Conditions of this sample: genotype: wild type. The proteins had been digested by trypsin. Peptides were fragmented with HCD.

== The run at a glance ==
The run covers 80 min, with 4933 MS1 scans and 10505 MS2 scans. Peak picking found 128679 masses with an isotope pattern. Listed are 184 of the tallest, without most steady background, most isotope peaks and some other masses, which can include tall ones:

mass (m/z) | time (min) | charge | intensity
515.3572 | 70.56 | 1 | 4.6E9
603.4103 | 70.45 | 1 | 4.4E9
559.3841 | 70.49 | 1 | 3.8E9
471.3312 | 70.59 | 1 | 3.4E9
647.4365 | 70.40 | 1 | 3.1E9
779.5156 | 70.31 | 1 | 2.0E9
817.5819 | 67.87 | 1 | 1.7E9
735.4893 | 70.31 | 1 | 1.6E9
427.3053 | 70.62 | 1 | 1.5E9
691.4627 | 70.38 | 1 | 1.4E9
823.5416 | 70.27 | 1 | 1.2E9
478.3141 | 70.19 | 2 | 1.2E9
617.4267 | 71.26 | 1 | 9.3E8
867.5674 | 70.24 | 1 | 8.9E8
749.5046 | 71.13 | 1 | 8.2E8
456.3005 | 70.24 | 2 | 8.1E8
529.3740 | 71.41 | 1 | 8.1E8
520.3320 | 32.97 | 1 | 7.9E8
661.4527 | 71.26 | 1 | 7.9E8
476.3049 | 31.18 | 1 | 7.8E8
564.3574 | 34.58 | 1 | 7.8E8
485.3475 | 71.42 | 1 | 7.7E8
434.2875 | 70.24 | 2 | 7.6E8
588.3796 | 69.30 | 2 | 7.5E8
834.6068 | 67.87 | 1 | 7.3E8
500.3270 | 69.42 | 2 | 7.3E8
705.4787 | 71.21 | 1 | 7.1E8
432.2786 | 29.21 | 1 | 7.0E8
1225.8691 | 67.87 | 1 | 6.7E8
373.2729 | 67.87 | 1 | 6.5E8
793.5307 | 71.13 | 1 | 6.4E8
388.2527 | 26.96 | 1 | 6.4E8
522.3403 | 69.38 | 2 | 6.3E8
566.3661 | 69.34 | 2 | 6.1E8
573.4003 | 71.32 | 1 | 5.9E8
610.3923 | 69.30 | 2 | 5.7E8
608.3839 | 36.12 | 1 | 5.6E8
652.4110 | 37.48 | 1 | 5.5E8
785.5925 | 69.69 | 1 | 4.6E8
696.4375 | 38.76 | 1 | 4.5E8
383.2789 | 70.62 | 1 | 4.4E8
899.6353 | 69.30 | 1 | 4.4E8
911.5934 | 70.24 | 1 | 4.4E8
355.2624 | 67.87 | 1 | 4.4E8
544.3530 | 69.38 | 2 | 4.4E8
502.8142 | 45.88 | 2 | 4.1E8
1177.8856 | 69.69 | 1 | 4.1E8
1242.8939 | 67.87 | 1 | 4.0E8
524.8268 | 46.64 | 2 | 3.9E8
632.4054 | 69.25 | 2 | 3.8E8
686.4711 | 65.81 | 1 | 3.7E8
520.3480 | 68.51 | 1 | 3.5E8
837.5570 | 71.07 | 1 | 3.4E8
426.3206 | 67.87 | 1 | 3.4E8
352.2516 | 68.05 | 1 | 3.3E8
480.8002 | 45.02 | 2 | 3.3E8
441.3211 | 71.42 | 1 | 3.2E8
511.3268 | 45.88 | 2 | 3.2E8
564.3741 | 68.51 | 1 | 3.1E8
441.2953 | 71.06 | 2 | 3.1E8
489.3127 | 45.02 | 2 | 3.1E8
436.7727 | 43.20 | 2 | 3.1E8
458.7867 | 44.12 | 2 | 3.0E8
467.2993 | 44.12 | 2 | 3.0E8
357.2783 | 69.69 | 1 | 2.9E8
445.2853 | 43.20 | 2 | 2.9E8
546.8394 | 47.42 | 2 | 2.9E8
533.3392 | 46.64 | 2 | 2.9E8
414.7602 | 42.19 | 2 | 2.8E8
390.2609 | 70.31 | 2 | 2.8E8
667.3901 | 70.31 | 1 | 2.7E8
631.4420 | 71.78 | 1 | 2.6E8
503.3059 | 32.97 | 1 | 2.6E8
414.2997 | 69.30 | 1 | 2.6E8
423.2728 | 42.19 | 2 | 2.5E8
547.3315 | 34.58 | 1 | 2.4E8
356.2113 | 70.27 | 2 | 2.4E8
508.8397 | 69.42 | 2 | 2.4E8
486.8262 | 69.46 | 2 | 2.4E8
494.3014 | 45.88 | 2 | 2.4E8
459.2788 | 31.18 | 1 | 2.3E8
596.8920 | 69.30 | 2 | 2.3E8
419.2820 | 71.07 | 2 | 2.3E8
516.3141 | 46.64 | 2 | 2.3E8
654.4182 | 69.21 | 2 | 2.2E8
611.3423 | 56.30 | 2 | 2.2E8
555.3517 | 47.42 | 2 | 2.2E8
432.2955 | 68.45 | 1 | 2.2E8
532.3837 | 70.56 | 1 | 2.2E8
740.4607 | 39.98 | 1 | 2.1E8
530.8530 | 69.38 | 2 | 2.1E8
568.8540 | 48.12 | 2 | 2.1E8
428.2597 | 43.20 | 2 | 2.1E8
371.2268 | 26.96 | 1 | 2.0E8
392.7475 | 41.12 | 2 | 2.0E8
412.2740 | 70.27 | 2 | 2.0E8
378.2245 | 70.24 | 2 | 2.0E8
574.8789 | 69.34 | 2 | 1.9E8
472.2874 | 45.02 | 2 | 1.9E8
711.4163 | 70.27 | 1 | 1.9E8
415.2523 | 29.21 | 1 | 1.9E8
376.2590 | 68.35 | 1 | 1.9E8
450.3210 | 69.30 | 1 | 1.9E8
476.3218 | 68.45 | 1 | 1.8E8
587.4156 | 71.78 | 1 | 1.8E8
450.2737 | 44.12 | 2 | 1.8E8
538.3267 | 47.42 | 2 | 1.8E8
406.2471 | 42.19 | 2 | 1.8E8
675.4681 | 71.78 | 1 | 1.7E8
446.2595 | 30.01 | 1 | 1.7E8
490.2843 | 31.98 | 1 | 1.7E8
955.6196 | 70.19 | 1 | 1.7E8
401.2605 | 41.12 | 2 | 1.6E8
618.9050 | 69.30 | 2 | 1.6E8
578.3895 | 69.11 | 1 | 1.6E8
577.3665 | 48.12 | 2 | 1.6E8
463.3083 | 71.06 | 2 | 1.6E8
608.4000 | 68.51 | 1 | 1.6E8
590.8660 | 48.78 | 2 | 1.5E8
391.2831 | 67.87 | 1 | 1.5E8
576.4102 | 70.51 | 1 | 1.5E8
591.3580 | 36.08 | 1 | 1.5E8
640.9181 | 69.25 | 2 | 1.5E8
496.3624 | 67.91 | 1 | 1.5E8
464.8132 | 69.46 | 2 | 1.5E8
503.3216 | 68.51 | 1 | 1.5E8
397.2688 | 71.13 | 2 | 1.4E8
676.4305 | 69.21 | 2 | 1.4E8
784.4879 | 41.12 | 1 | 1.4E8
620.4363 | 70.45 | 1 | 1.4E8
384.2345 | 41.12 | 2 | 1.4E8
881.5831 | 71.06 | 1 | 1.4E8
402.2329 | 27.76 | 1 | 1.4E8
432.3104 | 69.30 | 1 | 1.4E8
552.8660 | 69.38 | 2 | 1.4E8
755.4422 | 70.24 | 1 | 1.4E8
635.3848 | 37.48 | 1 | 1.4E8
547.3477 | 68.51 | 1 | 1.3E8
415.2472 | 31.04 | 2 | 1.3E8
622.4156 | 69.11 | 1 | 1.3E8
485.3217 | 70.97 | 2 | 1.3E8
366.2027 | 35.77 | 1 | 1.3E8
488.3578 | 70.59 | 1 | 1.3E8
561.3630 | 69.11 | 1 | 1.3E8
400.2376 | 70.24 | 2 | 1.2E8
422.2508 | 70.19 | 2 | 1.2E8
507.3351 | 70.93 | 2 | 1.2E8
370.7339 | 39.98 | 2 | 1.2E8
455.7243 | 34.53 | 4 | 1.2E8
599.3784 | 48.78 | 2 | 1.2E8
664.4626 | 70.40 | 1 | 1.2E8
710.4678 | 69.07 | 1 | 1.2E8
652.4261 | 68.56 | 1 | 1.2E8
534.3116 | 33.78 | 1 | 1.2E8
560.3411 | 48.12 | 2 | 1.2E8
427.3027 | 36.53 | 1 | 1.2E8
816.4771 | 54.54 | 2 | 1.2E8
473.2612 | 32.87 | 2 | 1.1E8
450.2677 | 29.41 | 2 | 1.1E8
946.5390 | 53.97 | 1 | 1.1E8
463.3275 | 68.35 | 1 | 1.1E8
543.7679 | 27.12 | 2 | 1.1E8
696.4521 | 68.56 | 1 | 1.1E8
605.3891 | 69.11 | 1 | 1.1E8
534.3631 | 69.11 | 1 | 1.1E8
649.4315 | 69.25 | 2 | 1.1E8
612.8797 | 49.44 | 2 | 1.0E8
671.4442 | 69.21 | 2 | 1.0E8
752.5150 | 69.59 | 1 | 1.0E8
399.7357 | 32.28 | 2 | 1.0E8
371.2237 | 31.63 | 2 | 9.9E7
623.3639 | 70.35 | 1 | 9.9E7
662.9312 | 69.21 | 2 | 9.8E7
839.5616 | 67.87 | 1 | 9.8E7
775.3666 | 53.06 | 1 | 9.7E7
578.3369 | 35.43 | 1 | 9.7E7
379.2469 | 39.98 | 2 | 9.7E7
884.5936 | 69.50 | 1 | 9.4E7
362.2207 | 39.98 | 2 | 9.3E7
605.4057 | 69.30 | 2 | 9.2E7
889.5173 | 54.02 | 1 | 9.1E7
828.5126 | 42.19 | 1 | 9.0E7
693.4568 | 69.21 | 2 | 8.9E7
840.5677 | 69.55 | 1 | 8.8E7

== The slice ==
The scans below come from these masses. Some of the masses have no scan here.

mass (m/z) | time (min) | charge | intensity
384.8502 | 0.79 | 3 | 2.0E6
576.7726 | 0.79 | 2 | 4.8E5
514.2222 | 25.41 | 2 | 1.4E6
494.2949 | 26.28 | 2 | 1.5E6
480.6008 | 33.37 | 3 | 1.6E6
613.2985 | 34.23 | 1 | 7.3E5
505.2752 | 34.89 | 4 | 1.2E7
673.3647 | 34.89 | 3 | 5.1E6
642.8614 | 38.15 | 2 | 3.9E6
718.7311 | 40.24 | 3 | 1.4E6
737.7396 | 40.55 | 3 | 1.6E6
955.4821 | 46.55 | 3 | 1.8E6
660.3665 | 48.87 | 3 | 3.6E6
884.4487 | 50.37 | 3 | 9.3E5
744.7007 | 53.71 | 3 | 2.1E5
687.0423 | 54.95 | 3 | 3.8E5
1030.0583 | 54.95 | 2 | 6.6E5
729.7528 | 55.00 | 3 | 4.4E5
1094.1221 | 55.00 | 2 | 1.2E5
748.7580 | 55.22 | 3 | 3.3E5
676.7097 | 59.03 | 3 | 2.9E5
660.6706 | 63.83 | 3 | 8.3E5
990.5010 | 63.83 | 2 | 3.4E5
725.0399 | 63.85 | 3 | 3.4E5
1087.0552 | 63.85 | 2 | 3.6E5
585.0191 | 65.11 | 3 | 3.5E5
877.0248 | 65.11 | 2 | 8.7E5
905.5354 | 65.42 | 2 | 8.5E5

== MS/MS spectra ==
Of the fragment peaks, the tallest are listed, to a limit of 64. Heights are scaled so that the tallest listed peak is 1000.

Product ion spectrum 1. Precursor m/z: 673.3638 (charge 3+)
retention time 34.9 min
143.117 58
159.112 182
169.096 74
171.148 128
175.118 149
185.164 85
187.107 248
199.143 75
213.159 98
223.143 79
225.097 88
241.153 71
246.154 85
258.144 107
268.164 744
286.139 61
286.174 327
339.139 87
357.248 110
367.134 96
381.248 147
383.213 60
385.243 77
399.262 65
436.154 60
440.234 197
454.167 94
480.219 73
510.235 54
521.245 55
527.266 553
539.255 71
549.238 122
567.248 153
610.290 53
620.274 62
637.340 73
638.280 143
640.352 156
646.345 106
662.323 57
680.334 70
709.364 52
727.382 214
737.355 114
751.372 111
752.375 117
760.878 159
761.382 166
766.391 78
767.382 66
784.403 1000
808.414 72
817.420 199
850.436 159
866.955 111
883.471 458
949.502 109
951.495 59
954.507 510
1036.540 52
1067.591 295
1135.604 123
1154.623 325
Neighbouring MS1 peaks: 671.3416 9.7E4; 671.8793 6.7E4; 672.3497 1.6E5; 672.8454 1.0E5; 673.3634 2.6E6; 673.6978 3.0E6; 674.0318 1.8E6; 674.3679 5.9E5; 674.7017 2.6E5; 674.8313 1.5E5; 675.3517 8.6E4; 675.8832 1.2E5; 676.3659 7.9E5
Proposed peptide: VSVVLGGDHSLAVGSISGHAR, near certain
Identified fragments: 159.112 a2 | 169.096 b2-H2O | 171.148 internal VV-CO | 175.118 y1 | 185.164 internal VL-CO | 187.107 b2 | 199.143 internal VV | 213.159 internal VL | 225.097 internal HS | 246.154 y2 | 258.144 internal GSI | 268.164 b3-H2O | 286.174 b3 | 357.248 a4 | 367.134 internal GGDH | 383.213 y3 | 385.243 b4 | 440.234 y4 | 510.235 y5-NH3 | 527.266 y5 | 637.340 b14-H2O(2+) | 640.352 y6 | 646.345 b14(2+) | 709.364 y7-H2O | 727.382 y7 | 760.878 y16(2+) | 761.382 y16(2+) M+1 | 766.391 y8-H2O | 767.382 y8-NH3 | 784.403 y8 | 808.414 y17-H2O(2+) | 817.420 y17(2+) | 866.955 y18(2+) | 883.471 y9 | 954.507 y10 | 1067.591 y11 | 1135.604 b12 | 1154.623 y12

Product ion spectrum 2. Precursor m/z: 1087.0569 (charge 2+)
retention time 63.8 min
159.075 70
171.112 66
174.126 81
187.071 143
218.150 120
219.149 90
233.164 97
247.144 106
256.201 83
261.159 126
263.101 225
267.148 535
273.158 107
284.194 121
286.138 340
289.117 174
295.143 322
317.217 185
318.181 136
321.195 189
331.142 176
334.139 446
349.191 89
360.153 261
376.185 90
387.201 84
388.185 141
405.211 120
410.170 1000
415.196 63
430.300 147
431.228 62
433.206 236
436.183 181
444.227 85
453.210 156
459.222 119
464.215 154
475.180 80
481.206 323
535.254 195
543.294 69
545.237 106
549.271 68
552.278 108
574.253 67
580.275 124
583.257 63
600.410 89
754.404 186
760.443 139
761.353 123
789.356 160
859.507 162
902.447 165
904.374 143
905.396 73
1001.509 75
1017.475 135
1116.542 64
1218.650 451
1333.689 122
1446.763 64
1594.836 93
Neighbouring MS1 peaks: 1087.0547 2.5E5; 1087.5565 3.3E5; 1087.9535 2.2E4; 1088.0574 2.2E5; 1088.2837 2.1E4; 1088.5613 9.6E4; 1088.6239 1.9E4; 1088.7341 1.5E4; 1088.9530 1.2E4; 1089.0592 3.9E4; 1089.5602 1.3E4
Proposed peptide: FFDAVFLDPFDVC[Carbamidomethyl]GLIVAK, near certain
Identified fragments: 218.150 y2 | 267.148 a2 | 284.194 internal GLI | 286.138 internal DAV | 295.143 b2 | 317.217 y3 | 318.181 internal AVF | 331.142 internal C[Carbamidomethyl]GL | 334.139 internal FDA | 360.153 internal DPF | 376.185 internal FLD | 410.170 b3 | 430.300 y4 | 433.206 internal FDAV | 444.227 internal C[Carbamidomethyl]GLI | 453.210 a4 | 459.222 internal PFDV | 475.180 internal DPFD | 481.206 b4 | 552.278 a5 | 580.275 b5 | 600.410 y6 | 760.443 y7 | 859.507 y8 | 1218.650 y11 | 1333.689 y12 | 1446.763 y13

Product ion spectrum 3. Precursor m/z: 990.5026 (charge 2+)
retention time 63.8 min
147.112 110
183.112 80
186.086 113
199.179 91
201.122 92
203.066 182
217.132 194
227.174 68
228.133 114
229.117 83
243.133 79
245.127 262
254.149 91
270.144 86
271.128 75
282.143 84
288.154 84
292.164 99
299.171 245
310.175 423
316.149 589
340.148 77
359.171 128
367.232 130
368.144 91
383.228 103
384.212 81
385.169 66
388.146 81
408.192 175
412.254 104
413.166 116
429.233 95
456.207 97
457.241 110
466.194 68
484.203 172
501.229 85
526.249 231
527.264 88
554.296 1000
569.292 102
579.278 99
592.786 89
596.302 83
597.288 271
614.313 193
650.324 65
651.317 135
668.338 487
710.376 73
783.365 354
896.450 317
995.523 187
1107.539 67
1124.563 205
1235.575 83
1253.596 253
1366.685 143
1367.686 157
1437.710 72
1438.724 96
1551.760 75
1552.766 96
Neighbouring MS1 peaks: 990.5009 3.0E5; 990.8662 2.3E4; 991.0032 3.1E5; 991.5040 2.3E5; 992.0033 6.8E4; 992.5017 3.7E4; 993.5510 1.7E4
Proposed peptide: SDLLNALEEVIDNPFYK, near certain
Identified fragments: 147.112 y1 | 186.086 internal NA | 199.179 internal LL-CO | 201.122 internal DL-CO | 203.066 b2 | 217.132 internal PF-CO | 227.174 internal LL | 228.133 internal LN | 229.117 internal DL | 243.133 internal LE | 245.127 internal PF | 288.154 a3 | 292.164 y2-H2O | 299.171 internal LNA | 310.175 y2 | 316.149 b3 | 359.171 internal NPF | 408.192 internal PFY | 412.254 internal LLNA | 429.233 b4 | 457.241 y3 | 526.249 b5-NH3 | 554.296 y4 | 596.302 b6-H2O | 597.288 b6-NH3 | 614.313 b6 | 651.317 y5-NH3 | 668.338 y5 | 710.376 b7-NH3 | 783.365 y6 | 896.450 y7 | 995.523 y8 | 1107.539 y9-NH3 | 1124.563 y9 | 1253.596 y10 | 1366.685 y11 | 1367.686 y11 M+1 | 1437.710 y12 | 1438.724 y12 M+1 | 1551.760 y13 | 1552.766 y13 M+1

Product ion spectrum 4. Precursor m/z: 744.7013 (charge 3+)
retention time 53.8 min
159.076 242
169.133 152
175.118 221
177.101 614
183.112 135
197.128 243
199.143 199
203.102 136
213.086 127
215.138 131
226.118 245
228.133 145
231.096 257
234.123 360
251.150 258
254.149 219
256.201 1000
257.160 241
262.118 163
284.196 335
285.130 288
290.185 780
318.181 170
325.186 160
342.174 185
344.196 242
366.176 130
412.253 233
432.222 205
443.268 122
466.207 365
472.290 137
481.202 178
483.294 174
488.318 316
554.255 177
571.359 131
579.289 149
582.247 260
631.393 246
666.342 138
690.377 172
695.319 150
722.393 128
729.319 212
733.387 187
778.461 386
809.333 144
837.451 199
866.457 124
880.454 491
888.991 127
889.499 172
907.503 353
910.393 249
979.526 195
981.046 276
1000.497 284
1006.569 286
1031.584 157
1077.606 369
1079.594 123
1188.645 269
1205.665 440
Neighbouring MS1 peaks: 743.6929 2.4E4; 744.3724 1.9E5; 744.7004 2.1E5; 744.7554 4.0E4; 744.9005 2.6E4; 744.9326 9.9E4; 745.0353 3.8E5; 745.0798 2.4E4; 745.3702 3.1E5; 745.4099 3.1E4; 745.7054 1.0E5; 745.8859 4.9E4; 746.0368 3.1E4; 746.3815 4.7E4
Proposed peptide: SASYKPVFVTEITDDLHFY, very likely
Identified fragments: 159.076 b2 | 432.222 b8-NH3(2+) | 466.207 y3 | 579.289 y4 | 733.387 b7 | 880.454 b8 | 910.393 y7 | 979.526 b9

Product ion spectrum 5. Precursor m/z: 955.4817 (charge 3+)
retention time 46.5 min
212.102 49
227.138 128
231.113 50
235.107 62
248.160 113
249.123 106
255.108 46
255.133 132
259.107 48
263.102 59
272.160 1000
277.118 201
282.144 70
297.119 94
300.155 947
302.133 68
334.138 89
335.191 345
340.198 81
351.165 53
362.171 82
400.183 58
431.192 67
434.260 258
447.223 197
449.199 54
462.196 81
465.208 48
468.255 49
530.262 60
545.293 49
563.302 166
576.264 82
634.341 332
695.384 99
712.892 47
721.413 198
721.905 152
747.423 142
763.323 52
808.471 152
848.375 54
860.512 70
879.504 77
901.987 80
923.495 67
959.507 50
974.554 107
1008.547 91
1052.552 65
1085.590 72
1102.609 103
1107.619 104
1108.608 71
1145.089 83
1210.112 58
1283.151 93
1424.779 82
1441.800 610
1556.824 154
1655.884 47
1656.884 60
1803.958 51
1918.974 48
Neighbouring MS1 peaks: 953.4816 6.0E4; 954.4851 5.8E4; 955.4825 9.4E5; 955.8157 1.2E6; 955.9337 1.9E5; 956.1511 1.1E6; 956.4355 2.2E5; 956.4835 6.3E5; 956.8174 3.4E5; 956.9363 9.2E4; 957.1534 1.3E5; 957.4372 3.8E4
Proposed peptide: [Carbamidomethyl]-IEFEGQSVDFVDPNKQNLIAEVSTK, likely
Identified fragments: 212.102 internal PN | 235.107 internal DF-CO | 248.160 y2 | 249.123 internal EF-CO | 259.107 internal EF-H2O | 263.102 internal DF | 272.160 a2 | 277.118 internal EF | 282.144 b2-H2O | 300.155 b2 | 302.133 internal SVD | 334.138 internal FEG | 335.191 y3 | 340.198 internal PNK | 362.171 internal VDF | 434.260 y4 | 447.223 b3 | 449.199 internal SVDF | 462.196 internal FEGQ | 468.255 internal PNKQ | 545.293 y5-H2O | 563.302 y5 | 576.264 b4 | 634.341 y6 | 695.384 internal PNKQNL | 712.892 y13-NH3(2+) | 747.423 y7 | 848.375 b7 | 860.512 y8 | 901.987 y16(2+) | 959.507 y17(2+) | 974.554 y9 | 1052.552 y19(2+) | 1085.590 y10-NH3 | 1102.609 y10 | 1145.089 y21(2+) | 1283.151 y23(2+) | 1424.779 y13-NH3 | 1441.800 y13 | 1556.824 y14 | 1655.884 y15 | 1656.884 y15 M+1

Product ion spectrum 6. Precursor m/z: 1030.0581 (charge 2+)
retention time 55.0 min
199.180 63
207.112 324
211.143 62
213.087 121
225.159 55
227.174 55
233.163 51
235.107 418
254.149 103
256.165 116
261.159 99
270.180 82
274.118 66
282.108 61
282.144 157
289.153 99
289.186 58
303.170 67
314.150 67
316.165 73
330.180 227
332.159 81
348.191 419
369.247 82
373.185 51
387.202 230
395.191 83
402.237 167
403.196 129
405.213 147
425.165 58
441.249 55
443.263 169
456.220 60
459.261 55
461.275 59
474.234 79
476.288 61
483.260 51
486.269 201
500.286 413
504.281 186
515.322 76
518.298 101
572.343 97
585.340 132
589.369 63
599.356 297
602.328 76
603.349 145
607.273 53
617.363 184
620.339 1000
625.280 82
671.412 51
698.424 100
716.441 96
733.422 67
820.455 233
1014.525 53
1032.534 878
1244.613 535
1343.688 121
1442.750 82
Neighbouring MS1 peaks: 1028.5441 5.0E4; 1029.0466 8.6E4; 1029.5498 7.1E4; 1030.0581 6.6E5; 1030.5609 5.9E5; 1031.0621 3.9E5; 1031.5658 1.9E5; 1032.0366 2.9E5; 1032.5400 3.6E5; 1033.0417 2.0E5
Proposed peptide: SFLIGVVVPDPDSLPSFAAK, near certain
Identified fragments: 199.180 internal LI-CO | 207.112 a2 | 211.143 internal LP | 213.087 internal PD | 227.174 internal LI | 233.163 internal FL-CO | 235.107 b2 | 256.165 internal GVV | 261.159 internal FL | 270.180 internal IGV | 289.186 y3 | 314.150 internal PSF-H2O | 330.180 b3-H2O | 332.159 internal PSF | 348.191 b3 | 369.247 internal IGVV | 403.196 internal PSFA | 425.165 internal PDPD | 443.263 b4-H2O | 461.275 b4 | 474.234 internal PSFAA | 500.286 b5-H2O | 518.298 b5 | 589.369 a6 | 599.356 b6-H2O | 602.328 y6-H2O | 617.363 b6 | 620.339 y6 | 625.280 internal PDPDSL | 698.424 b7-H2O | 733.422 y7 | 820.455 y8 | 1014.525 y10-H2O | 1032.534 y10 | 1244.613 y12 | 1343.688 y13 | 1442.750 y14

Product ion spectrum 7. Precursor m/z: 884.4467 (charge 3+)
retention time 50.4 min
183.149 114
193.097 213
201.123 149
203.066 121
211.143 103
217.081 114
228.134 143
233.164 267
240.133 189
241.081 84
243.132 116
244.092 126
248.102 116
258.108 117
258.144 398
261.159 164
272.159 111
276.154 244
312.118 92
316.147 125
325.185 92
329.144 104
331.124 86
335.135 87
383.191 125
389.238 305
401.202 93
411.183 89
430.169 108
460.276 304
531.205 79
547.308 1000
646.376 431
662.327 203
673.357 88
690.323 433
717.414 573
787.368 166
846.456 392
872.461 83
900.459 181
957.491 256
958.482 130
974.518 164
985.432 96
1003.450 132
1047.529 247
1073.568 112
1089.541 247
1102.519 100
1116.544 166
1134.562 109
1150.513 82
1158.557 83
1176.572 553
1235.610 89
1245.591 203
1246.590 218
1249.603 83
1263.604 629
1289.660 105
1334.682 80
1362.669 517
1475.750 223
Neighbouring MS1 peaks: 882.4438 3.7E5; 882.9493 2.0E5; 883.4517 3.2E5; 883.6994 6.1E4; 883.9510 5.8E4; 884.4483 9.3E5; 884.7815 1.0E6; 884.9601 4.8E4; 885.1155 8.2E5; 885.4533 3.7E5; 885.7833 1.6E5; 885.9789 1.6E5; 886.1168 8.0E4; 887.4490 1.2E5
Proposed peptide: LFYEHPIFSEVISDQEAVSALEK, near certain
Identified fragments: 183.149 internal PI-CO | 201.123 internal IS | 203.066 internal SD | 211.143 internal PI | 217.081 internal SE | 233.164 a2 | 243.132 internal LE | 244.092 internal DQ | 258.108 internal QE | 258.144 y2-H2O | 261.159 b2 | 272.159 internal SAL | 276.154 y2 | 316.147 internal SEV | 329.144 internal QEA | 331.124 internal SDQ | 389.238 y3 | 401.202 internal SALE | 430.169 internal YEH | 460.276 y4 | 547.308 y5 | 646.376 y6 | 662.327 a5 | 673.357 internal PIFSEV | 690.323 b5 | 717.414 y7 | 846.456 y8 | 872.461 a7 | 900.459 b7 | 957.491 y9-NH3 | 974.518 y9 | 1047.529 b8 | 1089.541 y10 | 1116.544 b9-H2O | 1134.562 b9 | 1158.557 y11-H2O | 1176.572 y11 | 1235.610 a10 | 1245.591 b10-H2O | 1246.590 b10-H2O M+1 | 1263.604 b10 | 1289.660 y12 | 1334.682 a11 | 1362.669 b11 | 1475.750 b12

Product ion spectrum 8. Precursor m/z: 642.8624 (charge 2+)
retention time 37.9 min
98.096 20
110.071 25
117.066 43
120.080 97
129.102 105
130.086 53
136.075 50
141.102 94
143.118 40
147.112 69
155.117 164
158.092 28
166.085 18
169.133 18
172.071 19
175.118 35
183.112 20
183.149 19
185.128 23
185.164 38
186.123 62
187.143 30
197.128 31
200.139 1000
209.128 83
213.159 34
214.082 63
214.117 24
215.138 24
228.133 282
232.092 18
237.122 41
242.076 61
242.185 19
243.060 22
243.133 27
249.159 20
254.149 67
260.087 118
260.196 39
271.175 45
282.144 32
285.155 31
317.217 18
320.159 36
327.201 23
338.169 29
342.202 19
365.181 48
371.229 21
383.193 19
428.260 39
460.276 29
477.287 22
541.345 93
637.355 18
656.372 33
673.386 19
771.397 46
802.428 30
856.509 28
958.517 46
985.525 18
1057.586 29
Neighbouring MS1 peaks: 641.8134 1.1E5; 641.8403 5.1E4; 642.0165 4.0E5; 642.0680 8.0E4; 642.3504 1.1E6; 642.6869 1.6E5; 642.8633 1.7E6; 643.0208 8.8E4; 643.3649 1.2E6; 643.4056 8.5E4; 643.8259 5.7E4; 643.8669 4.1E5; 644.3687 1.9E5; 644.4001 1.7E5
Proposed peptide: [Carbamidomethyl]-GIVGVENVAELK, likely
Identified fragments: 129.102 y1-H2O | 130.086 y1-NH3 | 147.112 y1 | 185.164 internal IV-CO | 186.123 internal NV-CO | 200.139 a2 | 213.159 internal IV | 214.117 internal NV | 215.138 internal EL-CO | 228.133 b2 | 242.185 y2-H2O | 243.133 internal EL | 260.196 y2 | 285.155 internal NVA | 327.201 b3 | 371.229 y3-H2O | 460.276 y4 | 673.386 y6 | 802.428 y7 | 958.517 y9 | 1057.586 y10

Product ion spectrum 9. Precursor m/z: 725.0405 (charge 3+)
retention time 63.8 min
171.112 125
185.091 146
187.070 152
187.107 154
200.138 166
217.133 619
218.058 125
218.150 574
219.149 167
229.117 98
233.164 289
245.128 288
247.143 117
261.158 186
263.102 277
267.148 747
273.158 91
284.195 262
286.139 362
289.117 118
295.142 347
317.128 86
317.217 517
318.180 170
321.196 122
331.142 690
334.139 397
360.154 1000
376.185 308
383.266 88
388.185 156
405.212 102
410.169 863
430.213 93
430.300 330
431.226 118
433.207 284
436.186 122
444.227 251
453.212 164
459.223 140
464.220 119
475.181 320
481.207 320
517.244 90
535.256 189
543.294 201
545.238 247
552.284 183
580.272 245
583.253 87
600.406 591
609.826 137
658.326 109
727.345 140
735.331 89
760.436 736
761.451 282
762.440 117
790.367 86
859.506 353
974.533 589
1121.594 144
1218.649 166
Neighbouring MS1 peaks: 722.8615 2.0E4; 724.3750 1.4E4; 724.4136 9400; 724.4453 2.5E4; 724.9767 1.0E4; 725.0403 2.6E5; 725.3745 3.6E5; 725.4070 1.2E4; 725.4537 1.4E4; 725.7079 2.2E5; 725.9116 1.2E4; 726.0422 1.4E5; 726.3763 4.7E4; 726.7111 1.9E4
Same neutral mass as scan 2, in a different charge state and at about the same time. Shared peaks include that scan's b5, y2, y3, y4, y6, y7, y8 and y11.
Proposed peptide: FFDAVFLDPFDVC[Carbamidomethyl]GLIVAK, near certain
Identified fragments: 171.112 internal AV | 187.070 internal DA | 200.138 y2-H2O | 217.133 internal PF-CO | 218.058 internal C[Carbamidomethyl]G | 218.150 y2 | 219.149 internal VF-CO | 229.117 internal LD | 233.164 internal FL-CO | 245.128 internal PF | 247.143 internal VF | 261.158 internal FL | 263.102 internal FD | 267.148 a2 | 284.195 internal GLI | 286.139 internal DAV | 295.142 b2 | 317.128 internal VC[Carbamidomethyl]G | 317.217 y3 | 318.180 internal AVF | 331.142 internal C[Carbamidomethyl]GL | 334.139 internal FDA | 360.154 internal DPF | 376.185 internal FLD | 383.266 internal GLIV | 410.169 b3 | 430.213 internal VC[Carbamidomethyl]GL | 430.300 y4 | 433.207 internal FDAV | 444.227 internal C[Carbamidomethyl]GLI | 453.212 a4 | 459.223 internal PFDV | 475.181 internal DPFD | 481.207 b4 | 580.272 b5 | 600.406 y6 | 609.826 y11(2+) | 727.345 b6 | 760.436 y7 | 859.506 y8 | 974.533 y9 | 1121.594 y10 | 1218.649 y11

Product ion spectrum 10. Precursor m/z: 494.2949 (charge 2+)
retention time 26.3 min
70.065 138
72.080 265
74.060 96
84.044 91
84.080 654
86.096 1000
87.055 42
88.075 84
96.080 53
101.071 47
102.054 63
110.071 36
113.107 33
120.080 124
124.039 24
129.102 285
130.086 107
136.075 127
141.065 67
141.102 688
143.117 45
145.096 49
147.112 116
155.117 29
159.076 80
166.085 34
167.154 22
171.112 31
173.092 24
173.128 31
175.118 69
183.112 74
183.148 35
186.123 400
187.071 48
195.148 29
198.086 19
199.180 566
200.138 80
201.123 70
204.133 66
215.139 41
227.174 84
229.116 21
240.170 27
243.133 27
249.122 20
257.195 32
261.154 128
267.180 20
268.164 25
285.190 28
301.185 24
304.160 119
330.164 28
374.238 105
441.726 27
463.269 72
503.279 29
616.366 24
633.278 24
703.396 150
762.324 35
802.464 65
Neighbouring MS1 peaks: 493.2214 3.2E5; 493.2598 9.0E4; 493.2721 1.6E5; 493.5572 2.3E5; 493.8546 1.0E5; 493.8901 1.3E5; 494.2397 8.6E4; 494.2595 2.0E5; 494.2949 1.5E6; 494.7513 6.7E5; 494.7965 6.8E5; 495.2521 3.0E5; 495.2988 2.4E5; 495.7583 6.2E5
Proposed peptide: [Carbamidomethyl]-KVSLELGGK, likely; or K[Carbamidomethyl]VSLELGGK, long shot
Too few site-determining ions to place the modification firmly.
Identified fragments for the leading candidate: 72.080 Imm-V | 84.044 Imm-E-H2O | 84.080 Imm-K-NH3 | 86.096 Imm-L/I | 102.054 Imm-E | 129.102 y1-H2O | 130.086 y1-NH3 | 147.112 y1 | 186.123 b1 | 204.133 y2 | 257.195 a2 | 261.154 y3 | 267.180 b2-H2O | 268.164 b2-NH3 | 285.190 b2 | 330.164 internal SLE | 374.238 y4 | 503.279 y5 | 616.366 y6 | 703.396 y7 | 802.464 y8

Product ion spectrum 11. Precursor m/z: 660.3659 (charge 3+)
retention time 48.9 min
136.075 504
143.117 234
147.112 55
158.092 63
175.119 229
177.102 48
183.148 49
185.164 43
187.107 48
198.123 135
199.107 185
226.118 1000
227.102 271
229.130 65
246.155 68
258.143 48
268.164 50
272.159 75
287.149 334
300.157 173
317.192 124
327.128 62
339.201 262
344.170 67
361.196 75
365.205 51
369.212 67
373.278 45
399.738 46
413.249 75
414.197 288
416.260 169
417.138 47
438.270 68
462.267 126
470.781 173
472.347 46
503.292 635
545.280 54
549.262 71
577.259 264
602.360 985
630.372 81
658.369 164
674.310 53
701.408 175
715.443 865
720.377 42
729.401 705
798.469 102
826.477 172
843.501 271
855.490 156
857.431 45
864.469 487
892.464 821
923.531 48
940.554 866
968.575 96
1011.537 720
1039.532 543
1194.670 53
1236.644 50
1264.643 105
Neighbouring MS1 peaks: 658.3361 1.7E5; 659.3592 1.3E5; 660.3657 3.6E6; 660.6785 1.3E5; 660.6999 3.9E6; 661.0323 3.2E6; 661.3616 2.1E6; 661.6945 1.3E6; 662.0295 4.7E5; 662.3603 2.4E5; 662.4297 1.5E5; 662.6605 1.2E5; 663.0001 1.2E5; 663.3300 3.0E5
Proposed peptide: [Carbamidomethyl]-FRPSIAYFPQIVSVAAR, likely
Identified fragments: 136.075 Imm-Y | 158.092 y1-NH3 | 175.119 y1 | 177.102 a1 | 187.107 internal VS | 198.123 internal PQ-CO | 226.118 internal PQ | 229.130 y2-NH3 | 246.155 y2 | 258.143 internal SVA | 272.159 internal SIA | 317.192 y3 | 339.201 internal PQI | 344.170 b2-NH3 | 361.196 b2 | 365.205 b6(2+) | 369.212 internal PSIA | 413.249 y8-H2O(2+) | 416.260 y4 | 438.270 internal PQIV | 462.267 y9-NH3(2+) | 470.781 y9(2+) | 503.292 y5 | 545.280 b4 | 602.360 y6 | 630.372 a5 | 658.369 b5 | 701.408 a6 | 715.443 y7 | 729.401 b6 | 826.477 y8-NH3 | 843.501 y8 | 864.469 a7 | 892.464 b7 | 923.531 y9-NH3 | 940.554 y9 | 1011.537 a8 | 1039.532 b8 | 1236.644 a10 | 1264.643 b10

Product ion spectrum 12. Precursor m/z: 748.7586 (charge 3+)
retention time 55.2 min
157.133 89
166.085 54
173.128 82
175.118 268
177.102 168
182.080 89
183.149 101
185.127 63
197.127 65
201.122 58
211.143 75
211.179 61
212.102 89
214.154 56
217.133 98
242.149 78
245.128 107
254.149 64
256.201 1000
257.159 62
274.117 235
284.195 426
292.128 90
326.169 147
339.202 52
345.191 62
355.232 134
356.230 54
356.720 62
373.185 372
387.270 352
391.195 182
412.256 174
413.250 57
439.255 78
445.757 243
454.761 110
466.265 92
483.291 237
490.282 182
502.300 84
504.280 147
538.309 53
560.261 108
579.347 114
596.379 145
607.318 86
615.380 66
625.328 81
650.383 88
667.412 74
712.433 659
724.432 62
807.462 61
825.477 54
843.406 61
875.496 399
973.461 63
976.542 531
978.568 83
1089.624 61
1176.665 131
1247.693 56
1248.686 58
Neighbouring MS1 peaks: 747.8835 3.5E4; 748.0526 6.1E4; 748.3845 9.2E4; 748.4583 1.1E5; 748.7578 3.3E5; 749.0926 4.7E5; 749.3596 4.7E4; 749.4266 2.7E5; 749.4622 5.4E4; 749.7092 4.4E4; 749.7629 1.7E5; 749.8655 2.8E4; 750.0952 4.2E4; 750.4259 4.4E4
Proposed peptide: [Carbamidomethyl]-LLAGALAGTTAASLTYPLDLVR, likely
Identified fragments: 157.133 internal LA-CO | 173.128 internal SL-CO | 175.118 y1 | 183.149 internal PL-CO | 185.127 internal LA | 201.122 internal SL | 211.143 internal PL | 242.149 internal LAG | 256.201 a2 | 257.159 y2-NH3 | 284.195 b2 | 326.169 internal PLD | 355.232 b3 | 356.720 y6(2+) | 387.270 y3 | 412.256 b4 | 439.255 internal PLDL | 483.291 b5 | 502.300 y4 | 596.379 b6 | 615.380 y5 | 667.412 b7 | 712.433 y6 | 724.432 b8 | 807.462 b9-H2O | 825.477 b9 | 875.496 y7 | 976.542 y8 | 1089.624 y9 | 1176.665 y10 | 1247.693 y11 | 1248.686 y11 M+1

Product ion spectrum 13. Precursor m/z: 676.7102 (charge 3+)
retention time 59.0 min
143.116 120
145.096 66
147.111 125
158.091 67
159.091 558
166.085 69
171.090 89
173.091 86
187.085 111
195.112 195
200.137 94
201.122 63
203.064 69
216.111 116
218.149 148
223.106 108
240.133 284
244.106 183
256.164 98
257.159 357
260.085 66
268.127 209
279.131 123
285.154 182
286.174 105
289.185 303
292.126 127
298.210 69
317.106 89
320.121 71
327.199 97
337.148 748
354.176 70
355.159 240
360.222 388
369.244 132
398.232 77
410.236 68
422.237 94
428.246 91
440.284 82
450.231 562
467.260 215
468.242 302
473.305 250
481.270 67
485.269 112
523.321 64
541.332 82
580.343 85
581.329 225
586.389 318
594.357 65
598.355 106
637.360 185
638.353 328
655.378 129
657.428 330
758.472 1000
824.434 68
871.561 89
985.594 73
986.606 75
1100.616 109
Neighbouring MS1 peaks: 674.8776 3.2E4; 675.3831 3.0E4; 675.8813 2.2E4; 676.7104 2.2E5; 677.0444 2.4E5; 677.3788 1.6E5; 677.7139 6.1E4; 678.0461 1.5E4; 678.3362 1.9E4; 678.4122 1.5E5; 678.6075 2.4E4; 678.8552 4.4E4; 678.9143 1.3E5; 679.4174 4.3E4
Proposed peptide: [Carbamidomethyl]-QVSLLGWSDGGITALIAAAK, toss-up
Identified fragments: 145.096 y3(2+) | 147.111 y1 | 158.091 a1 | 159.091 Imm-W | 173.091 internal TA | 200.137 y2-H2O | 201.122 y2-NH3 | 203.064 internal SD | 216.111 internal GW-CO | 218.149 y2 | 244.106 internal GW | 256.164 internal IAA | 257.159 a2 | 260.085 internal SDG | 268.127 b2-NH3 | 285.154 b2 | 286.174 internal ITA | 289.185 y3 | 298.210 internal ALI | 317.106 internal SDGG | 327.199 internal IAAA | 354.176 b3-H2O | 355.159 b3-NH3 | 360.222 y4 | 369.244 internal ALIA | 467.260 b4-H2O | 468.242 b4-NH3 | 473.305 y5 | 485.269 b4 | 580.343 b5-H2O | 581.329 b5-NH3 | 586.389 y6 | 598.355 b5 | 637.360 b6-H2O | 638.353 b6-NH3 | 655.378 b6 | 657.428 y7 | 758.472 y8 | 824.434 b7-NH3 | 871.561 y9 | 985.594 y11 | 1100.616 y12

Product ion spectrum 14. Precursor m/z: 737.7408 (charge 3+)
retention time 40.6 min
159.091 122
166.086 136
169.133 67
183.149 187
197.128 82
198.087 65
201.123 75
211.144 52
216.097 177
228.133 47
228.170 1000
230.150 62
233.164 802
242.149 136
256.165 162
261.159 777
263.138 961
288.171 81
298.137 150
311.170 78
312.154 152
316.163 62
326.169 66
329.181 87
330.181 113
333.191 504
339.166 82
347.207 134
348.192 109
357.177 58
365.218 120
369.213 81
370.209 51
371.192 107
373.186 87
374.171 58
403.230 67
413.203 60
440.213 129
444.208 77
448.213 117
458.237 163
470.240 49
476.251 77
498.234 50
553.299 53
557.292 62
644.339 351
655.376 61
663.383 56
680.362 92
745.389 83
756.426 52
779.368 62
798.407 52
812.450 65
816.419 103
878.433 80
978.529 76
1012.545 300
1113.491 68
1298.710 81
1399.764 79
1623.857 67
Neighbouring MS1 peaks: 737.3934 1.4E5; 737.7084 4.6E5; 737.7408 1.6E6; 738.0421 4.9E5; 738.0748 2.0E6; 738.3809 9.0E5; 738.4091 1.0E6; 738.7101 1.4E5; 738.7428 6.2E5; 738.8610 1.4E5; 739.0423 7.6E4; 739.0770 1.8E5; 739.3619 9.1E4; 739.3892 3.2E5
Proposed peptide: [Carbamidomethyl]-VVDSLQLTGTKPVATPVDWK, likely
Identified fragments: 159.091 Imm-W | 216.097 y3-NH3(2+) | 228.170 a2 | 256.165 b2 | 311.170 internal SLQ-H2O | 312.154 internal PVD | 316.163 y2-NH3 | 329.181 internal SLQ | 333.191 y2 | 369.213 internal PVAT | 371.192 b3 | 413.203 internal TPVD | 440.213 b4-H2O | 444.208 internal DSLQ | 448.213 y3 | 498.234 internal PVDW | 553.299 b5-H2O | 644.339 y5 | 745.389 y6 | 798.407 y7-H2O | 812.450 b7 | 816.419 y7 | 978.529 y18(2+) | 1012.545 y9 | 1298.710 y12 | 1399.764 y13 | 1623.857 y15-NH3

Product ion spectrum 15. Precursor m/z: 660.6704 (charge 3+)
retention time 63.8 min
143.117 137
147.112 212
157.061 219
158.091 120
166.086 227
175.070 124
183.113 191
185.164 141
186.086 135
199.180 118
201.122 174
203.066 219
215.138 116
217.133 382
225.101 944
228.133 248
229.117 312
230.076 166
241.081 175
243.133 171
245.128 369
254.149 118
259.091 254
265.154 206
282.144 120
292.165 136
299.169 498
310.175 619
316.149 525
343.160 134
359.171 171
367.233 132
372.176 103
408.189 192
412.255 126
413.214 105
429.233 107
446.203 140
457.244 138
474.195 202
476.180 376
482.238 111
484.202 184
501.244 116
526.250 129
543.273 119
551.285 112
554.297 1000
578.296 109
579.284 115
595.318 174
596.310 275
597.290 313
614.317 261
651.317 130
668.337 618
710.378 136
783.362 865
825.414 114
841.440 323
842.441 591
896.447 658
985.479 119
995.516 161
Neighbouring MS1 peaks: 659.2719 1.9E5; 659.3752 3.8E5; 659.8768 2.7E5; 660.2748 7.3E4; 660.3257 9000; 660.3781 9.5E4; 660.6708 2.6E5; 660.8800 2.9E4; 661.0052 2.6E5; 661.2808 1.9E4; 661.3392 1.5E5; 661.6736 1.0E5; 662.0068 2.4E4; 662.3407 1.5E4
Same neutral mass as scan 3, at another charge and at about the same time. Shared peaks include that scan's y1, y2, y3, y4, y5, y6, y7 and y8.
Proposed peptide: SDLLNALEEVIDNPFYK, near certain
Identified fragments: 147.112 y1 | 158.091 internal NA-CO | 175.070 a2 | 186.086 internal NA | 201.122 internal DL-CO | 203.066 b2 | 215.138 internal LE-CO | 217.133 internal PF-CO | 228.133 internal LN | 229.117 internal DL | 230.076 internal DN | 241.081 internal EE-H2O | 243.133 internal LE | 245.128 internal PF | 259.091 internal EE | 292.165 y2-H2O | 299.169 internal LNA | 310.175 y2 | 316.149 b3 | 343.160 internal IDN | 359.171 internal NPF | 372.176 internal LEE | 408.189 internal PFY | 412.255 internal LLNA | 429.233 b4 | 457.244 y3 | 474.195 internal DNPF | 526.250 b5-NH3 | 543.273 b5 | 554.297 y4 | 597.290 b6-NH3 | 614.317 b6 | 651.317 y5-NH3 | 668.337 y5 | 783.362 y6 | 896.447 y7 | 985.479 b9 | 995.516 y8

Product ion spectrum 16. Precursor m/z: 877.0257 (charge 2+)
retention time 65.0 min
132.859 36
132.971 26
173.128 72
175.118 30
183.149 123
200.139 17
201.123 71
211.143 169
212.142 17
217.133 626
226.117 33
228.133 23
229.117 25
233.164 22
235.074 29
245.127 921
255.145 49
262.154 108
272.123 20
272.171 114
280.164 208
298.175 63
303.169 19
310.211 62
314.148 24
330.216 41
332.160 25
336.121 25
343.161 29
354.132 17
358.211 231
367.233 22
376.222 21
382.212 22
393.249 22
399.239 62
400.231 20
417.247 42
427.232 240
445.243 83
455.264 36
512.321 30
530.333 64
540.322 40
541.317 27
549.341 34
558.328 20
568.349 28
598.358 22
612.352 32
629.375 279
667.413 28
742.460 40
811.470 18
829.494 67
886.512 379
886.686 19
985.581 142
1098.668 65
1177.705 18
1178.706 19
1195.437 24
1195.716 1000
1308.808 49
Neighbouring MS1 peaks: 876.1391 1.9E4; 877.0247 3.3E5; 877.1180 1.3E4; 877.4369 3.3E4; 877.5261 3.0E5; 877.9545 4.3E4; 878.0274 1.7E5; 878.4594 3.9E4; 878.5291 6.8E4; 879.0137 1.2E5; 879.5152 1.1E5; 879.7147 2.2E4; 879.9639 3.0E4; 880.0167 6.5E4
Proposed peptide: SLPFLPLVGSLPFLPR, near certain
Identified fragments: 173.128 a2 | 175.118 y1 | 183.149 internal LP-CO | 201.123 b2 | 211.143 internal LP | 217.133 internal PF-CO | 245.127 internal PF | 255.145 y2-NH3 | 272.171 y2 | 280.164 b3-H2O | 298.175 b3 | 310.211 internal PLV | 358.211 internal LPF | 367.233 internal PLVG | 417.247 a4 | 427.232 b4-H2O | 445.243 b4 | 455.264 internal PFLP | 530.333 a5 | 540.322 b5-H2O | 541.317 y10-NH3(2+) | 558.328 b5 | 568.349 internal PFLPL | 598.358 y11(2+) | 612.352 y5-NH3 | 629.375 y5 | 667.413 internal PFLPLV | 742.460 y6 | 829.494 y7 | 886.512 y8 | 985.581 y9 | 1098.668 y10 | 1177.705 y11-H2O | 1178.706 y11-H2O M+1 | 1195.716 y11 | 1308.808 y12

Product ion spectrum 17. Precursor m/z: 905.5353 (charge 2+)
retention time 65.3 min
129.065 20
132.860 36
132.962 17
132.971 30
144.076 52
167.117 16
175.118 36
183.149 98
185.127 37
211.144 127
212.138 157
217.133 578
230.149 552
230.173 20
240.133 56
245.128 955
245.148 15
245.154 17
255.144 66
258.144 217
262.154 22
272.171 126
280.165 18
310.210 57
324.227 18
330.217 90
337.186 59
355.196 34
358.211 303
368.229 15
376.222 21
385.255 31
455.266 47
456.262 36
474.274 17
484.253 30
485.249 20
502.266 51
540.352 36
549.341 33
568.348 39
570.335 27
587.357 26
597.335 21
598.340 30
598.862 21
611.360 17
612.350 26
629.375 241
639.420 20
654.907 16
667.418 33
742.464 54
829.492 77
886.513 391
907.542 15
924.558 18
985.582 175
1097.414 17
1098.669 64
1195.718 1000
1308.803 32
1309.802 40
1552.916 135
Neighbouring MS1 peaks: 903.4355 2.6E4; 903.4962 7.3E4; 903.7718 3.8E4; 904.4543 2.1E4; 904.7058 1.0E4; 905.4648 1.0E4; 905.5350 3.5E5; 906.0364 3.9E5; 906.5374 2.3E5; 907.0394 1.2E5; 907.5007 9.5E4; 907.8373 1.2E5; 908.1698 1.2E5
Against scan 16, this peptide measures about 57.02 Da heavier. The peaks in common include that scan's y5, y6, y7, y8, y9, y10, y11 and y12. Shifted by that mass: that scan's b2 to 258.144, b3 to 355.196, b4 to 502.266.
Proposed peptide: [Carbamidomethyl]-SLPFLPLVGSLPFLPR, toss-up
Identified fragments: 175.118 y1 | 183.149 internal LP-CO | 211.144 internal LP | 217.133 internal PF-CO | 230.149 a2 | 240.133 b2-H2O | 245.128 internal PF | 255.144 y2-NH3 | 258.144 b2 | 272.171 y2 | 310.210 internal PLV | 324.227 internal LPL | 337.186 b3-H2O | 355.196 b3 | 358.211 internal LPF | 368.229 y3-NH3 | 385.255 y3 | 455.266 internal PFLP | 474.274 a4 | 484.253 b4-H2O | 502.266 b4 | 568.348 internal PFLPL | 597.335 b5-H2O | 612.350 y5-NH3 | 629.375 y5 | 654.907 y12(2+) | 667.418 internal PFLPLV | 742.464 y6 | 829.492 y7 | 886.513 y8 | 924.558 b8 | 985.582 y9 | 1098.669 y10 | 1195.718 y11 | 1308.803 y12 | 1309.802 y12 M+1 | 1552.916 y14

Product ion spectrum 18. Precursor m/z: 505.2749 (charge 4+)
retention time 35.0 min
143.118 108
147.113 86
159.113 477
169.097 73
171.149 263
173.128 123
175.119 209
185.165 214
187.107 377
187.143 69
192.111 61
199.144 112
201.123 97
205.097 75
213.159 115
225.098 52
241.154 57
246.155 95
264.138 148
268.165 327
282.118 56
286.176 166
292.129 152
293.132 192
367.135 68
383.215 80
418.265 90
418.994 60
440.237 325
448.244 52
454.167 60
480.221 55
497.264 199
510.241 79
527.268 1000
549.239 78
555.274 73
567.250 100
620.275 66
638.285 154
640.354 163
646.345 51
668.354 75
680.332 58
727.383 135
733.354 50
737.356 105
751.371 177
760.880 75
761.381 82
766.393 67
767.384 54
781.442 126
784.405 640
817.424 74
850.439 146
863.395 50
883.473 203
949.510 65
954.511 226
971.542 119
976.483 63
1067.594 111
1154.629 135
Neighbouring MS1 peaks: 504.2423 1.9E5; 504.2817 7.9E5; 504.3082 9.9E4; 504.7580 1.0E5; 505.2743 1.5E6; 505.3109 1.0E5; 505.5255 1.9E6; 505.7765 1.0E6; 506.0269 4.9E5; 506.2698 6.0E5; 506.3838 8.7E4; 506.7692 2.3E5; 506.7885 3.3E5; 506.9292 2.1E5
The same neutral mass as scan 1, in a different charge state and at about the same time. Recurring here: that scan's y7, y8, y9, y10, y11, y12, y16(2+) and y17(2+).
Proposed peptide: VSVVLGGDHSLAVGSISGHAR, near certain
Identified fragments: 159.113 a2 | 169.097 b2-H2O | 171.149 internal VV-CO | 173.128 internal SL-CO | 175.119 y1 | 185.165 internal VL-CO | 187.107 b2 | 192.111 y3(2+) | 199.144 internal VV | 201.123 internal SL | 213.159 internal VL | 225.098 internal HS | 246.155 y2 | 264.138 y5(2+) | 268.165 b3-H2O | 282.118 internal SGH | 286.176 b3 | 367.135 internal GGDH | 383.215 y3 | 440.237 y4 | 510.241 y5-NH3 | 527.268 y5 | 640.354 y6 | 727.383 y7 | 760.880 y16(2+) | 761.381 y16(2+) M+1 | 766.393 y8-H2O | 767.384 y8-NH3 | 784.405 y8 | 817.424 y17(2+) | 883.473 y9 | 954.511 y10 | 1067.594 y11 | 1154.629 y12

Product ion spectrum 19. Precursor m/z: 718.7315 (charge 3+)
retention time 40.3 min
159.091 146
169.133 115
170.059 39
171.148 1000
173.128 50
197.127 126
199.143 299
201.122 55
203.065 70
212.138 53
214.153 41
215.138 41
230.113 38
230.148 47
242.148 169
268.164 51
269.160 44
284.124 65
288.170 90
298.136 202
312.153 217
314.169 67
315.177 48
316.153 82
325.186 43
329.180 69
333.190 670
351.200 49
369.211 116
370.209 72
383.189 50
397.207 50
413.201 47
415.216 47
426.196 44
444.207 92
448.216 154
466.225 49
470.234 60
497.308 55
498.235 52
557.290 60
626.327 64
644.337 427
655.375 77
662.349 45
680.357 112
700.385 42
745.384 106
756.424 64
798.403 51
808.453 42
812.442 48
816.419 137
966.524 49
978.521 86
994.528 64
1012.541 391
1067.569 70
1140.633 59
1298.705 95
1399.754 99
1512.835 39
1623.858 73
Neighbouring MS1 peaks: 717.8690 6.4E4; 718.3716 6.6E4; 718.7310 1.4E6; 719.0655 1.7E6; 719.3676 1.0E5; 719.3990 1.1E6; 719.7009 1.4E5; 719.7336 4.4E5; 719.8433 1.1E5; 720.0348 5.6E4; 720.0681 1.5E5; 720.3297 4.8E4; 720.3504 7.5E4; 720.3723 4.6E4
Proposed peptide: VVDSLQLTGTKPVATPVDWK, near certain
Identified fragments: 159.091 Imm-W | 169.133 internal PV-CO | 171.148 a2 | 173.128 internal SL-CO | 197.127 internal PV | 199.143 b2 | 201.122 internal SL | 203.065 internal DS | 212.138 internal TK-H2O | 214.153 internal LQ-CO | 215.138 internal LT | 230.148 internal TK | 242.148 internal LQ | 268.164 internal PVA | 312.153 internal PVD | 314.169 b3 | 315.177 y2-H2O | 329.180 internal SLQ | 333.190 y2 | 369.211 internal PVAT | 383.189 b4-H2O | 413.201 internal TPVD | 415.216 internal VDSL | 444.207 internal DSLQ | 448.216 y3 | 498.235 internal PVDW | 626.327 y5-H2O | 644.337 y5 | 700.385 y13(2+) | 745.384 y6 | 798.403 y7-H2O | 812.442 y15-NH3(2+) | 816.419 y7 | 978.521 y18(2+) | 994.528 y9-H2O | 1012.541 y9 | 1140.633 y10 | 1298.705 y12 | 1399.754 y13 | 1512.835 y14 | 1623.858 y15-NH3

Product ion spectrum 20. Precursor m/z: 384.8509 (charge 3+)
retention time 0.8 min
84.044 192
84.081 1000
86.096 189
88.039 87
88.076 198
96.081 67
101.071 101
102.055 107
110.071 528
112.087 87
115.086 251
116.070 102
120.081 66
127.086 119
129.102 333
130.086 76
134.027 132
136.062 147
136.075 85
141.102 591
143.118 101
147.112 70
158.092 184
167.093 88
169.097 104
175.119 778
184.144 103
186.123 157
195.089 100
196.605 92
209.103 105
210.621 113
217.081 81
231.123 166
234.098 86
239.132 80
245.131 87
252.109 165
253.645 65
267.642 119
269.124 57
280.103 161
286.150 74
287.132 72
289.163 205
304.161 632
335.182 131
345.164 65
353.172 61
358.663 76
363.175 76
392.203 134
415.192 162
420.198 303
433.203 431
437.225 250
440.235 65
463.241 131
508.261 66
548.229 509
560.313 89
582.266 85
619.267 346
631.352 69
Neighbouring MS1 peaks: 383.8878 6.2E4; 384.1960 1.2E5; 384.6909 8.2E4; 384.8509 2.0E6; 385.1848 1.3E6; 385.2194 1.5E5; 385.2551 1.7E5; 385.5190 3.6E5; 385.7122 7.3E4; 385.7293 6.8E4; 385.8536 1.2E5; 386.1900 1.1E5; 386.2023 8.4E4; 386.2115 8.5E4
Proposed peptide: [Carbamidomethyl]-KHGGPADEER, very likely
Identified fragments: 84.044 Imm-E-H2O | 84.081 Imm-K-NH3 | 88.039 Imm-D | 102.055 Imm-E | 110.071 Imm-H | 112.087 Imm-R-NH3 | 141.102 internal PA-CO | 158.092 y1-NH3 | 167.093 internal HG-CO | 169.097 internal PA | 175.119 y1 | 186.123 b1 | 195.089 internal HG | 252.109 internal HGG | 267.642 b5(2+) | 286.150 y2-H2O | 287.132 y2-NH3 | 304.161 y2 | 358.663 y6(2+) | 363.175 b3-NH3 | 415.192 y3-H2O | 420.198 b4-NH3 | 433.203 y3 | 437.225 b4 | 548.229 y4 | 619.267 y5

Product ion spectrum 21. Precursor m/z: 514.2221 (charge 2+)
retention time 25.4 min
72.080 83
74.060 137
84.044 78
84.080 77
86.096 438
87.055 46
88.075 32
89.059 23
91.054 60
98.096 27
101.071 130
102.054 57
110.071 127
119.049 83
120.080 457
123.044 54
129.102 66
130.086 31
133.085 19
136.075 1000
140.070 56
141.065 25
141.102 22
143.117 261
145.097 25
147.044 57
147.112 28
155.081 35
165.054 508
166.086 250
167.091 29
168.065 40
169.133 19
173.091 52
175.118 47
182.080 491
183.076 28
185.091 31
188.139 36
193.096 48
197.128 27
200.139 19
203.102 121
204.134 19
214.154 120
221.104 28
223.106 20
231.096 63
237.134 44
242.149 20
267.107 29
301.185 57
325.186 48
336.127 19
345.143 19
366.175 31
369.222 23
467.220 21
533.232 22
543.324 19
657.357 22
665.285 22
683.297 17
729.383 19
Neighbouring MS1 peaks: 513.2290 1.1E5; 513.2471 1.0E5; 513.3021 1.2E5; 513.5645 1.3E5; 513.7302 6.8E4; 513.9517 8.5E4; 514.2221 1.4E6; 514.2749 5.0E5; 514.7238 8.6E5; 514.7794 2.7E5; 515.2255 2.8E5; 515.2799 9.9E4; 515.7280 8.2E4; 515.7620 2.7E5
Proposed peptide: TEVHESYY, toss-up
Identified fragments: 72.080 Imm-V | 74.060 a1 | 84.044 Imm-E-H2O | 102.054 Imm-E | 110.071 Imm-H | 136.075 Imm-Y | 182.080 y1 | 203.102 a2 | 231.096 b2 | 345.143 y2 | 366.175 internal EVH | 467.220 b4 | 665.285 b6-H2O | 683.297 b6

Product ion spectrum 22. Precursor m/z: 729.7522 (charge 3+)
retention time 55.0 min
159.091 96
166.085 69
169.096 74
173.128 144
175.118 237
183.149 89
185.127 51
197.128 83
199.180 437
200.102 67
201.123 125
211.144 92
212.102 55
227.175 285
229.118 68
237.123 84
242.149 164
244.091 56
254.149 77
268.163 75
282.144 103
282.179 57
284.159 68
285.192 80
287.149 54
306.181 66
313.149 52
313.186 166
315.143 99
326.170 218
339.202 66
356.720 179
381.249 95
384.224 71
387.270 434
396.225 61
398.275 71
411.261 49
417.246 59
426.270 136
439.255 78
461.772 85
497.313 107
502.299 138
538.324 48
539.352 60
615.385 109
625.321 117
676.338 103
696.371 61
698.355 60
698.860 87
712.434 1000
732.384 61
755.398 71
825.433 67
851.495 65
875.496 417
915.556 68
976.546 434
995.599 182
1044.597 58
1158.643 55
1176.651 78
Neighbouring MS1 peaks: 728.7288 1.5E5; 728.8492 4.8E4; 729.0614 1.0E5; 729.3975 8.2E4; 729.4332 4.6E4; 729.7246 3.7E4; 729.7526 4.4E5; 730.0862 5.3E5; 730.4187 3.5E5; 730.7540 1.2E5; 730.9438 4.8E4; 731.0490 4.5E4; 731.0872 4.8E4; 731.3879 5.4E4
Proposed peptide: LLAGALAGTTAASLTYPLDLVR, near certain
Identified fragments: 173.128 internal SL-CO | 175.118 y1 | 183.149 internal PL-CO | 185.127 internal LA | 199.180 a2 | 200.102 internal AGA | 201.123 internal SL | 211.144 internal PL | 227.175 b2 | 229.118 internal LD | 242.149 internal LAG | 313.186 internal LAGA | 326.170 internal PLD | 356.720 y6(2+) | 387.270 y3 | 398.275 a5 | 426.270 b5 | 439.255 internal PLDL | 502.299 y4 | 538.324 internal PLDLV | 539.352 b6 | 615.385 y5 | 712.434 y6 | 851.495 b10-H2O | 875.496 y7 | 976.546 y8 | 1158.643 y10-H2O | 1176.651 y10

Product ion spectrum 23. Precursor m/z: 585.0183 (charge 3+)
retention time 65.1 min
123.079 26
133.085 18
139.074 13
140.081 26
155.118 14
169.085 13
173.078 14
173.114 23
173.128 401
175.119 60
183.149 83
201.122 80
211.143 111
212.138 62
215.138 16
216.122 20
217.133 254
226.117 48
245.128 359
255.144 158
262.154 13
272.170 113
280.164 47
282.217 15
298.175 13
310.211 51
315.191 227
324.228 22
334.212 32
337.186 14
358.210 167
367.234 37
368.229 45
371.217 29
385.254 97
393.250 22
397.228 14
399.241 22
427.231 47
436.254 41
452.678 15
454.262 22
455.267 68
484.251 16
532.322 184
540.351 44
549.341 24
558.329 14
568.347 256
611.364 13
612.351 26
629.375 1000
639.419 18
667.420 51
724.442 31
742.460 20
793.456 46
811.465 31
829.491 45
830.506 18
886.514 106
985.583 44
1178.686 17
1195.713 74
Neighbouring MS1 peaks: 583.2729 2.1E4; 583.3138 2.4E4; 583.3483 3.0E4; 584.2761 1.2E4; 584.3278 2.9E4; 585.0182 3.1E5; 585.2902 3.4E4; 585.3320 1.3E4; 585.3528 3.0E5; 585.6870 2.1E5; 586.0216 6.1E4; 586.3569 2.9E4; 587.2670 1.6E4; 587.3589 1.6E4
The same neutral mass as scan 16, in a different charge state and at about the same time. Shared peaks include scan 16's y1, y2, y5, y6, y7, y8, y9 and y11.
Proposed peptide: SLPFLPLVGSLPFLPR, near certain
Identified fragments: 173.128 a2 | 175.119 y1 | 183.149 internal LP-CO | 201.122 b2 | 211.143 internal LP | 217.133 internal PF-CO | 245.128 internal PF | 255.144 y2-NH3 | 272.170 y2 | 280.164 b3-H2O | 298.175 b3 | 310.211 internal PLV | 315.191 y5(2+) | 324.228 internal LPL | 358.210 internal LPF | 367.234 internal PLVG | 368.229 y3-NH3 | 385.254 y3 | 427.231 b4-H2O | 454.262 internal PLVGS | 455.267 internal PFLP | 532.322 y4 | 558.329 b5 | 568.347 internal PFLPL | 612.351 y5-NH3 | 629.375 y5 | 667.420 internal PFLPLV | 742.460 y6 | 829.491 y7 | 886.514 y8 | 985.583 y9 | 1178.686 y11-NH3 | 1195.713 y11

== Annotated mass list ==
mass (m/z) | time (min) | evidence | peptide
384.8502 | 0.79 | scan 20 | [Carbamidomethyl]-KHGGPADEER
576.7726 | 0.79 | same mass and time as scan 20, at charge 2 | [Carbamidomethyl]-KHGGPADEER
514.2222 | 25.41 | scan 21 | TEVHESYY (only a guess)
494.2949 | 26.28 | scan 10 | [Carbamidomethyl]-KVSLELGGK (site uncertain)
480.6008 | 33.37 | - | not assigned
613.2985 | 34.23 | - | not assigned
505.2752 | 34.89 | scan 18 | VSVVLGGDHSLAVGSISGHAR
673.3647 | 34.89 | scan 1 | VSVVLGGDHSLAVGSISGHAR
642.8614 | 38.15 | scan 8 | [Carbamidomethyl]-GIVGVENVAELK (uncertain)
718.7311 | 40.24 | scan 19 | VVDSLQLTGTKPVATPVDWK
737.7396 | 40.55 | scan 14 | [Carbamidomethyl]-VVDSLQLTGTKPVATPVDWK (uncertain)
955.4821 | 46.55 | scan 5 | [Carbamidomethyl]-IEFEGQSVDFVDPNKQNLIAEVSTK (uncertain)
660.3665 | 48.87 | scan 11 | [Carbamidomethyl]-FRPSIAYFPQIVSVAAR (uncertain)
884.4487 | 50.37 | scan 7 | LFYEHPIFSEVISDQEAVSALEK
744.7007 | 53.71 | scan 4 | SASYKPVFVTEITDDLHFY
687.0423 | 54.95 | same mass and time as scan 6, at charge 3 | SFLIGVVVPDPDSLPSFAAK
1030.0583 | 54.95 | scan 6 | SFLIGVVVPDPDSLPSFAAK
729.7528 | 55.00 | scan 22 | LLAGALAGTTAASLTYPLDLVR
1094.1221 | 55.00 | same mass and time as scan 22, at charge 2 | LLAGALAGTTAASLTYPLDLVR
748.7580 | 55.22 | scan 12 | [Carbamidomethyl]-LLAGALAGTTAASLTYPLDLVR (uncertain)
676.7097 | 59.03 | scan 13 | [Carbamidomethyl]-QVSLLGWSDGGITALIAAAK (only a guess)
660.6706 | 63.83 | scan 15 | SDLLNALEEVIDNPFYK
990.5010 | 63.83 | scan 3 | SDLLNALEEVIDNPFYK
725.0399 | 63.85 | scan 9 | FFDAVFLDPFDVC[Carbamidomethyl]GLIVAK
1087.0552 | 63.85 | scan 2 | FFDAVFLDPFDVC[Carbamidomethyl]GLIVAK
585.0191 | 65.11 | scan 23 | SLPFLPLVGSLPFLPR
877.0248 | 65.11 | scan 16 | SLPFLPLVGSLPFLPR
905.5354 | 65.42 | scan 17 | [Carbamidomethyl]-SLPFLPLVGSLPFLPR (uncertain)